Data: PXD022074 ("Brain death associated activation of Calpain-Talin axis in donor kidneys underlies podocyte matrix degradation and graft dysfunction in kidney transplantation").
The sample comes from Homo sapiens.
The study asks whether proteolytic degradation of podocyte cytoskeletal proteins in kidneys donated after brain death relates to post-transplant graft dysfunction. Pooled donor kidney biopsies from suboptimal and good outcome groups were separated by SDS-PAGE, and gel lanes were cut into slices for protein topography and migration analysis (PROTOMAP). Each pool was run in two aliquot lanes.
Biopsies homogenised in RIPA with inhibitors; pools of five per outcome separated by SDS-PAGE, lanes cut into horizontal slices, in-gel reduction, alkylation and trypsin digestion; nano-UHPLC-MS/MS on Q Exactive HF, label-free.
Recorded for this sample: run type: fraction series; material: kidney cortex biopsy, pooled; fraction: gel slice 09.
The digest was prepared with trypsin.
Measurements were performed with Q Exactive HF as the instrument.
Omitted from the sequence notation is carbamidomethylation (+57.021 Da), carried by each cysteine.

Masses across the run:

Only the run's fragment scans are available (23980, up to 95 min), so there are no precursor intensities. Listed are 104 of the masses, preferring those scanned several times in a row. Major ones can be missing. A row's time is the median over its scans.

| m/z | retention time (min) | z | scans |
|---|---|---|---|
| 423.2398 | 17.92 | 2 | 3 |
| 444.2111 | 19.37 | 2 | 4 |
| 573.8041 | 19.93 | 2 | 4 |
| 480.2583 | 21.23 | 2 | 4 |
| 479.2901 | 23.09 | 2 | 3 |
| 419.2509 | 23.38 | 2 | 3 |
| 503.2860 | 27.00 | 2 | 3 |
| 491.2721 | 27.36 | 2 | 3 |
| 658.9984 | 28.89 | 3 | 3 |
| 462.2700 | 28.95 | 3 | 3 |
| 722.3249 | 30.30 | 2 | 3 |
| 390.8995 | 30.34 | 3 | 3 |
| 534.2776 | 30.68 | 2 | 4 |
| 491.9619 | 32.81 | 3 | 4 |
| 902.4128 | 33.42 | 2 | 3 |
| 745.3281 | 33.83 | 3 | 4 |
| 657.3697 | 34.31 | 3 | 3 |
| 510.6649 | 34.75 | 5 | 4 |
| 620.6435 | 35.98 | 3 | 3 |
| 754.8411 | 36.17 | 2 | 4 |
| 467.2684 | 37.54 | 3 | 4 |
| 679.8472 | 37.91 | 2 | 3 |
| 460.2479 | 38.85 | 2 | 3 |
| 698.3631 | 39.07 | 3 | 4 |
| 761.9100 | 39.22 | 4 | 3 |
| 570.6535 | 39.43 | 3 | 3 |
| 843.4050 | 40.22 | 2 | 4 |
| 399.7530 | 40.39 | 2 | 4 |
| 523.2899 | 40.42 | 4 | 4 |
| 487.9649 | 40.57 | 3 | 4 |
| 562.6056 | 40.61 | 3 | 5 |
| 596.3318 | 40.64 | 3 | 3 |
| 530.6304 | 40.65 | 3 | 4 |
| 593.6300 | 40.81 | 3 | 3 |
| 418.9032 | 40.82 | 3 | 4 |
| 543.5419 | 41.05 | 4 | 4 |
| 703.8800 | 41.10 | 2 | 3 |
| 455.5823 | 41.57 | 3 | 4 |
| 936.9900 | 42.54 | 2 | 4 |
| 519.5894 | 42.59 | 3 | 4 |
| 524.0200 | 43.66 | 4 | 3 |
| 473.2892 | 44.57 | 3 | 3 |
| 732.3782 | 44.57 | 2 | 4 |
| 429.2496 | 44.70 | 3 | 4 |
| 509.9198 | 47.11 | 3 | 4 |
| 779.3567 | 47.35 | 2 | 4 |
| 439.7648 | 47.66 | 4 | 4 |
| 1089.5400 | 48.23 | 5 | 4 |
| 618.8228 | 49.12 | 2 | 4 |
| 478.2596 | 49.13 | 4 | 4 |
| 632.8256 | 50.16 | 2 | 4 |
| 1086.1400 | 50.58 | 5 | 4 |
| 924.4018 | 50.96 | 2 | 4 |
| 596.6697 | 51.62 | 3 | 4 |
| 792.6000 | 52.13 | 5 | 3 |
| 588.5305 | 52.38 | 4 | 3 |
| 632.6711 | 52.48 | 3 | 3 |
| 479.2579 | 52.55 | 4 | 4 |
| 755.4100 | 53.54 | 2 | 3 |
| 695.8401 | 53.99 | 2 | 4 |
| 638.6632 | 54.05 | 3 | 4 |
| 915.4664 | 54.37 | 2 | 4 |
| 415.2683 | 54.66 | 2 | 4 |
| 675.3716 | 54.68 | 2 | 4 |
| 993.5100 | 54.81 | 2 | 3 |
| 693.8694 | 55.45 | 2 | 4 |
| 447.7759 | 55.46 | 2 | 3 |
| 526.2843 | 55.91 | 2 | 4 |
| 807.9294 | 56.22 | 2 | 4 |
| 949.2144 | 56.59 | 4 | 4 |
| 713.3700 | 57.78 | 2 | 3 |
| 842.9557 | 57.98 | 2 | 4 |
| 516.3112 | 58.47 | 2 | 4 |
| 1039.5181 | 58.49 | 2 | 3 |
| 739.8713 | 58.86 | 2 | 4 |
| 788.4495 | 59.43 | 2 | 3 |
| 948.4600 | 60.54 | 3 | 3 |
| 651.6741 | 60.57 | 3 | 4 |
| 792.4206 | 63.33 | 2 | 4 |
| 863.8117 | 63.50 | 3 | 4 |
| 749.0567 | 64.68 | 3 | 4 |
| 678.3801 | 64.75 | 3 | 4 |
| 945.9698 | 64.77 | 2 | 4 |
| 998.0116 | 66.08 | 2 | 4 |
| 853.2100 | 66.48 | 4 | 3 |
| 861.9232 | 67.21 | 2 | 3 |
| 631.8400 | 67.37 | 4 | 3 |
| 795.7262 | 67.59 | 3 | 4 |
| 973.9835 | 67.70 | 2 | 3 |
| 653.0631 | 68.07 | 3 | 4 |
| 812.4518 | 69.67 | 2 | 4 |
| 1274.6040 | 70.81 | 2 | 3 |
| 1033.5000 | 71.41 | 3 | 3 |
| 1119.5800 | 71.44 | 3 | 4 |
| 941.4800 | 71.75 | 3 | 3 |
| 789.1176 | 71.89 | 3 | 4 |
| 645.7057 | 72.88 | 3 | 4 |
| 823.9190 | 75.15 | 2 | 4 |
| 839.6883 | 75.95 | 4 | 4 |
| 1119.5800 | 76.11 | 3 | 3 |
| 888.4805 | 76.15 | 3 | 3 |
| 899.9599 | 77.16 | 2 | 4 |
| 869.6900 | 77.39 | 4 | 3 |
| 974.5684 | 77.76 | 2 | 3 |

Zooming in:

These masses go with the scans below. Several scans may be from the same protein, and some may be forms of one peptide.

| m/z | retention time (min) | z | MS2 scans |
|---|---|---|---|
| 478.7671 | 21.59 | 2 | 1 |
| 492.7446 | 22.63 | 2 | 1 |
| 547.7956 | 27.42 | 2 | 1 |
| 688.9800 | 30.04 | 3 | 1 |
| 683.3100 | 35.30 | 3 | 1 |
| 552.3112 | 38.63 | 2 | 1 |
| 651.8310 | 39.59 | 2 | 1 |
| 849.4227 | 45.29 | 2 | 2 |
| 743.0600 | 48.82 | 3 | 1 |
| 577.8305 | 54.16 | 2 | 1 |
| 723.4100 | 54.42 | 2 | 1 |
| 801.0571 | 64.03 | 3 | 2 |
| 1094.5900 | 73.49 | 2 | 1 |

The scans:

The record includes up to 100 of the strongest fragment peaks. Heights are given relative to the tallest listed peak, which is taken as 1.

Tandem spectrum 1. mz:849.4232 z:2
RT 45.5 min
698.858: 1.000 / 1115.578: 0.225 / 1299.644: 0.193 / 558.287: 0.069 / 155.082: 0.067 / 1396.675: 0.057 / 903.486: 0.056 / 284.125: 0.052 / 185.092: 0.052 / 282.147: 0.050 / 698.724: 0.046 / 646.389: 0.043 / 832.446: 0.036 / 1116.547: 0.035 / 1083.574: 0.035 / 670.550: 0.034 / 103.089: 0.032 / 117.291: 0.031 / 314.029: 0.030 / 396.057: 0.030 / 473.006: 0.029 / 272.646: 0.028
Potential peptides:
1. ATEPPSPDAGELSLASR (confidence 0.90)
Protein: ATP-dependent RNA helicase SUPV3L1, mitochondrial (SUPV3L1, Q8IYB8)
Identified fragments: 698.858 (y14++), 1115.578 (y11+), 1299.644 (y13+), 558.287 (y11++), 155.082 (b2-H2O+), 903.486 (y9+), 284.125 (b3-H2O+), 185.092 (internal PS), 282.147 (internal PPS), 646.389 (y6+), 832.446 (y8+)

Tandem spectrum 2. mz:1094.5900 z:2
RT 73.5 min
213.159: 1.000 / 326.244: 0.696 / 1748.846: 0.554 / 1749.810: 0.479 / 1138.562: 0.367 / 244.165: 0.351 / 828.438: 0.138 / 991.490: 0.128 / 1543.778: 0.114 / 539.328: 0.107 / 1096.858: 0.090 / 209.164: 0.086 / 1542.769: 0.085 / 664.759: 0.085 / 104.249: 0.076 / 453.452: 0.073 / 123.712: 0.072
Potential peptides:
1. VLLIPDNANVFYAMSPVAPR with an M+1 precursor (confidence 0.85)
2. another sequence or form (confidence 0.15)
Protein: Ral guanine nucleotide dissociation stimulator-like 3 (RGL3, Q3MIN7)
Identified fragments: 213.159 (b2+), 326.244 (b3+), 1748.846 (y16+), 1138.562 (y10+), 828.438 (y8+), 991.490 (y9+), 1543.778 (b14-H2O+), 539.328 (y5+)

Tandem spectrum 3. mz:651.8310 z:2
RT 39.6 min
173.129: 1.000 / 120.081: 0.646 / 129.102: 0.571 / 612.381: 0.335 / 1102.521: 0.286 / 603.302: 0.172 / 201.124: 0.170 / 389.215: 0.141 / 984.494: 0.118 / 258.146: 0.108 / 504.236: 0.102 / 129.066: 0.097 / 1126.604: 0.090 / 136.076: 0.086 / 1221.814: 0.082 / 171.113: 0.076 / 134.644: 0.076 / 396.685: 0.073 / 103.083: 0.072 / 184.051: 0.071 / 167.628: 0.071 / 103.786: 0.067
Potential peptides: unassigned

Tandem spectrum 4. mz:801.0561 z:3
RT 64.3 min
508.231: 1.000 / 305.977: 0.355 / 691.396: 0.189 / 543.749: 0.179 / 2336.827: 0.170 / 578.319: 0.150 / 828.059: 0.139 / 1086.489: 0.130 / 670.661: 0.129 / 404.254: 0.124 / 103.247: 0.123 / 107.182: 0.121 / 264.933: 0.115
Potential peptides:
1. ESQPEM[Oxidation]SPALHLMQNLDTKSK with an M+1 precursor (confidence 0.25)
2. ESQPEMSPALHLM[Oxidation]QNLDTKSK with an M+1 precursor (confidence 0.25)
3. ESQPEM[Oxidation]SPALHLMQN[Deamidated]LDTKSK (confidence 0.10)
4. another sequence or form (confidence 0.40)
Protein: Beta/gamma crystallin domain-containing protein 1 (CRYBG1, Q9Y4K1), if the peptide is right
Identified fragments (top candidate): 691.396 (y6+), 578.319 (y5+), 1086.489 (b10+)

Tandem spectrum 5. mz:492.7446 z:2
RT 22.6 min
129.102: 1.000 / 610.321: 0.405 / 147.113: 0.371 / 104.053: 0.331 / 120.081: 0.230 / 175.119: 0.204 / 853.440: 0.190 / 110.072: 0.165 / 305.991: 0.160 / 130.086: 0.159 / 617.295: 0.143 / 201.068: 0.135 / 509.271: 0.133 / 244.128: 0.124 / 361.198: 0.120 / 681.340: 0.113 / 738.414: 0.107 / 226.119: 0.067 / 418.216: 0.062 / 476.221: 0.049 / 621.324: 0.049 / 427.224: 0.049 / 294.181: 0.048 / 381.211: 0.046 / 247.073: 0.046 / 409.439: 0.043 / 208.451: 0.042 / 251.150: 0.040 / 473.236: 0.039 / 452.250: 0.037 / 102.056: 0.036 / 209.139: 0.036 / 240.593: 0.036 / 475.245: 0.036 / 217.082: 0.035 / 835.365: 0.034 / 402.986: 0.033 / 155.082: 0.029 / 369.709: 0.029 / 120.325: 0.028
Potential peptides:
1. MDKTGASFK (confidence 0.99)
Protein: Ribosome-releasing factor 2, mitochondrial (GFM2, Q969S9)
Identified fragments: 129.102 (y1-H2O+), 610.321 (y6+), 147.113 (y1+), 104.053 (immonium M), 120.081 (immonium F), 853.440 (y8+), 130.086 (y1-NH3+), 509.271 (y5+), 244.128 (internal DK), 361.198 (y7-NH3++), 738.414 (y7+), 418.216 (y8-H2O++), 476.221 (b4+), 427.224 (y8++), 294.181 (y2+), 381.211 (y3+), 247.073 (b2+), 452.250 (y4+), 369.709 (y7++)

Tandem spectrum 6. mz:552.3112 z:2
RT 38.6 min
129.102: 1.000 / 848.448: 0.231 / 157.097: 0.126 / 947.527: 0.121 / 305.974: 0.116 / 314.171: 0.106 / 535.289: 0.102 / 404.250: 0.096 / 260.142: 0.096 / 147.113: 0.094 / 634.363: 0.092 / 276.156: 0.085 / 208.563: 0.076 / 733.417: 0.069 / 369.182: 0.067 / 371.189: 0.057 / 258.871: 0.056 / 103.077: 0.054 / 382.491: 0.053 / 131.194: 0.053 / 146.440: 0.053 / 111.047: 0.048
Potential peptides:
1. GVVDVVMKEK (confidence 0.99)
Protein: Ribosome-releasing factor 2, mitochondrial (GFM2, Q969S9)
Identified fragments: 129.102 (a2+), 848.448 (y7+), 157.097 (b2+), 947.527 (y8+), 314.171 (internal VVD), 535.289 (y4+), 404.250 (y3+), 260.142 (internal MK), 147.113 (y1+), 634.363 (y5+), 276.156 (y2+), 733.417 (y6+), 371.189 (b4+)

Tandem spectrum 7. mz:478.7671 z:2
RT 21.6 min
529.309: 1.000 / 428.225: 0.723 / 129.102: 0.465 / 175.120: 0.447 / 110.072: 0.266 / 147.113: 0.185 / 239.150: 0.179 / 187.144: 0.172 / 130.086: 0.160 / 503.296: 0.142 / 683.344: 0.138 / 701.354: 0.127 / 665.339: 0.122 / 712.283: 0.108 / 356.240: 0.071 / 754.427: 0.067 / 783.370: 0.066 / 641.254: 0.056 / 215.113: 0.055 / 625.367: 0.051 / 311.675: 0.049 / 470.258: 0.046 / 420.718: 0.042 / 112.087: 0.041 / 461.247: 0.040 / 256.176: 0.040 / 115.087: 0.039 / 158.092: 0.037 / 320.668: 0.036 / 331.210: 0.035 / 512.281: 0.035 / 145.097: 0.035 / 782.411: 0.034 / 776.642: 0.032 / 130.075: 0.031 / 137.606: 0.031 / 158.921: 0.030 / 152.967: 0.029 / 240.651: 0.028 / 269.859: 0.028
Potential peptides:
1. VRGDPASVR (confidence 0.95)
Protein: AP-5 complex subunit zeta-1 (AP5Z1, O43299)
Identified fragments: 529.309 (y5+), 428.225 (b4+), 175.120 (y1+), 239.150 (b2-NH3+), 683.344 (b7+), 701.354 (y7+), 665.339 (b7-H2O+), 470.258 (prec-NH3++), 420.718 (y8-NH3++), 112.087 (immonium R-NH3), 256.176 (b2+), 158.092 (y1-NH3+), 512.281 (y5-NH3+), 782.411 (b8+)

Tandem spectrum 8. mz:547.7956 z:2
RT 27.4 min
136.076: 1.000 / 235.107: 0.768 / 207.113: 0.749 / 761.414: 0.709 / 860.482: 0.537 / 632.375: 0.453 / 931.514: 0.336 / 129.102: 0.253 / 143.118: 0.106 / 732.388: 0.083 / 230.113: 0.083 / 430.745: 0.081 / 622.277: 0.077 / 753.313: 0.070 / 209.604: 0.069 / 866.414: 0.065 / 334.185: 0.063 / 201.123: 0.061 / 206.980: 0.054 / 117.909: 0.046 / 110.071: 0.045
Potential peptides:
1. YAVESIREK (confidence 0.99)
Protein: Ribosome-releasing factor 2, mitochondrial (GFM2, Q969S9)
Identified fragments: 136.076 (immonium Y), 235.107 (b2+), 207.113 (a2+), 761.414 (y6+), 860.482 (y7+), 632.375 (y5+), 931.514 (y8+), 129.102 (y1-H2O+), 430.745 (y7++), 201.123 (internal SI)

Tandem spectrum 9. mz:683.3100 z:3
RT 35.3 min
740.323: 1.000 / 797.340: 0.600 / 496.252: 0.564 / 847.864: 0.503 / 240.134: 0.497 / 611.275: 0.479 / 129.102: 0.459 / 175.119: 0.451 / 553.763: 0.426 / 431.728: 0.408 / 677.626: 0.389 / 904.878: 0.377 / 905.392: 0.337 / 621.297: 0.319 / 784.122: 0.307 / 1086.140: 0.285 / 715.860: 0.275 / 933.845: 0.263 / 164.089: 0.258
Potential peptides:
1. [Gln->pyro-Glu]-QKNTNEEDDEVREAMTR (confidence 0.90)
Protein: Double-strand break repair protein MRE11 (MRE11, P49959)
Identified fragments: 740.323 (y12++), 797.340 (y13++), 496.252 (y8++), 847.864 (y14++), 240.134 (b2+), 611.275 (y10++), 175.119 (y1+), 553.763 (y9++), 431.728 (y7++), 677.626 (prec-NH3+++), 904.878 (y15++)

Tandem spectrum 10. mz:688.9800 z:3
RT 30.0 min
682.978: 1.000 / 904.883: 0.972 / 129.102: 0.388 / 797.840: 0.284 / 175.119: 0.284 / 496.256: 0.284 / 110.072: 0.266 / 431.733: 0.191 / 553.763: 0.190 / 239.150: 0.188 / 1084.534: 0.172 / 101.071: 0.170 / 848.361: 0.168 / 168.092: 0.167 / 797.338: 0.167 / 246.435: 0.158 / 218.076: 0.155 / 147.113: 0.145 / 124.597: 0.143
Relative to scan 9, the neutral mass is about 17.01 Da heavier. The peaks in common include scan 9's y1+, y7++, y8++, y9++, y13++ and y15++.
Potential peptides:
1. QKNTNEEDDEVREAMTR (confidence 0.90)
Protein: Double-strand break repair protein MRE11 (MRE11, P49959)
Identified fragments: 682.978 (prec-H2O+++), 904.883 (y15++), 797.840 (y13++ M+1), 175.119 (y1+), 496.256 (y8++), 431.733 (y7++), 553.763 (y9++), 239.150 (b2-H2O+), 101.071 (a1+), 797.338 (y13++)

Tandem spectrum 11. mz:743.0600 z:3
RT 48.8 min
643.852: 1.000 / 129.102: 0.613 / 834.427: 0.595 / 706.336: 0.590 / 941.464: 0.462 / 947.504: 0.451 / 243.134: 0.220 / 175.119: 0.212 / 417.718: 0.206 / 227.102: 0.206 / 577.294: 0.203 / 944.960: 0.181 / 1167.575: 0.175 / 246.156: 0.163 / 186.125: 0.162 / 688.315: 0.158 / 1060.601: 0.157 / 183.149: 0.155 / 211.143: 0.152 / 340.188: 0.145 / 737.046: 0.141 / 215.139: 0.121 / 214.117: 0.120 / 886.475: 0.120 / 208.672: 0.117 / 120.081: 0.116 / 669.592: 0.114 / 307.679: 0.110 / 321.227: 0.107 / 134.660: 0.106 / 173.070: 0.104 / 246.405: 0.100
Potential peptides:
1. KPLLEMNDPELLKETTEAR (confidence 0.99)
Protein: Ribosome-releasing factor 2, mitochondrial (GFM2, Q969S9)
Identified fragments: 643.852 (y11++), 834.427 (y7+), 706.336 (y6+), 941.464 (b8+), 947.504 (y8+), 243.134 (internal LE), 175.119 (y1+), 417.718 (y7++), 227.102 (internal PE), 577.294 (y5+), 944.960 (y16++), 1167.575 (b10+), 246.156 (y2+), 688.315 (y6-H2O+), 1060.601 (y9+), 183.149 (internal PL-CO), 211.143 (internal PL), 340.188 (internal PEL), 737.046 (prec-H2O+++), 215.139 (internal LE-CO), 321.227 (b3-H2O+)

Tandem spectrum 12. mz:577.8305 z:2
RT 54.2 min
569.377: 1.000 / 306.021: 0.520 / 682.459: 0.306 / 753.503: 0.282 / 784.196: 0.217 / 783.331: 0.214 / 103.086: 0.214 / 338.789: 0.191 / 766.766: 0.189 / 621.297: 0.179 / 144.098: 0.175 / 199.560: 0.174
Potential peptides:
1. DANTALPLALR (confidence 0.90)
Protein: AP-5 complex subunit zeta-1 (AP5Z1, O43299)
Identified fragments: 569.377 (y5+), 682.459 (y6+), 753.503 (y7+)

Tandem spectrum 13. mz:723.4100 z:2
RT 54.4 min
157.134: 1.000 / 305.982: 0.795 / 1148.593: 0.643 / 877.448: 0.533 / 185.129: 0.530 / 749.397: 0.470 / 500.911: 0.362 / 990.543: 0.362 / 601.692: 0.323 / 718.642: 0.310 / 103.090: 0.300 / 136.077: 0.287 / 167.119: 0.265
Potential peptides:
1. AILSALQSNPIYR (confidence 0.90)
Protein: Ral guanine nucleotide dissociation stimulator-like 3 (RGL3, Q3MIN7)
Identified fragments: 157.134 (a2+), 1148.593 (y10+), 877.448 (y7+), 185.129 (b2+), 749.397 (y6+), 990.543 (y8+), 136.077 (immonium Y), 167.119 (b2-H2O+)

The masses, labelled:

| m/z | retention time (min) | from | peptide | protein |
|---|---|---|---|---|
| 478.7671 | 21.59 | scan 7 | VRGDPASVR | AP5Z1 |
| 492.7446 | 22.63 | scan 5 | MDKTGASFK | GFM2 |
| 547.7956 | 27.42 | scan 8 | YAVESIREK | GFM2 |
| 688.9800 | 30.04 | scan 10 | QKNTNEEDDEVREAMTR | MRE11 |
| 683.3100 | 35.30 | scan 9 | [Gln->pyro-Glu]-QKNTNEEDDEVREAMTR | MRE11 |
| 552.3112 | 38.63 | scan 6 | GVVDVVMKEK | GFM2 |
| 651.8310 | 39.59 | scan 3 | unknown | - |
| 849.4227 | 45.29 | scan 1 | ATEPPSPDAGELSLASR | SUPV3L1 |
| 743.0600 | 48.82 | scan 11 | KPLLEMNDPELLKETTEAR | GFM2 |
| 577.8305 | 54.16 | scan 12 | DANTALPLALR | AP5Z1 |
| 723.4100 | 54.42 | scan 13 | AILSALQSNPIYR | RGL3 |
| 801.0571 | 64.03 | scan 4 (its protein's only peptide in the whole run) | ESQPEM[Oxidation]SPALHLMQNLDTKSK with an M+1 precursor (only a guess) | CRYBG1, if the peptide is right (rests on one peptide) |
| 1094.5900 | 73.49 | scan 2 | VLLIPDNANVFYAMSPVAPR with an M+1 precursor | RGL3 |

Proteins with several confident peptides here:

- Scans 2 and 13: 2 peptides of Ral guanine nucleotide dissociation stimulator-like 3 (RGL3, Q3MIN7). These scans cover residues 345-357 and 672-691 of its 710 residues.
- Scans 5, 6, 8 and 11: 4 peptides of Ribosome-releasing factor 2, mitochondrial (GFM2, Q969S9). These scans cover residues 197-214, 234-243 and 259-277 of its 779 residues.
- Scans 7 and 12: 2 peptides of AP-5 complex subunit zeta-1 (AP5Z1, O43299). These scans cover residues 357-365 and 782-792 of its 807 residues.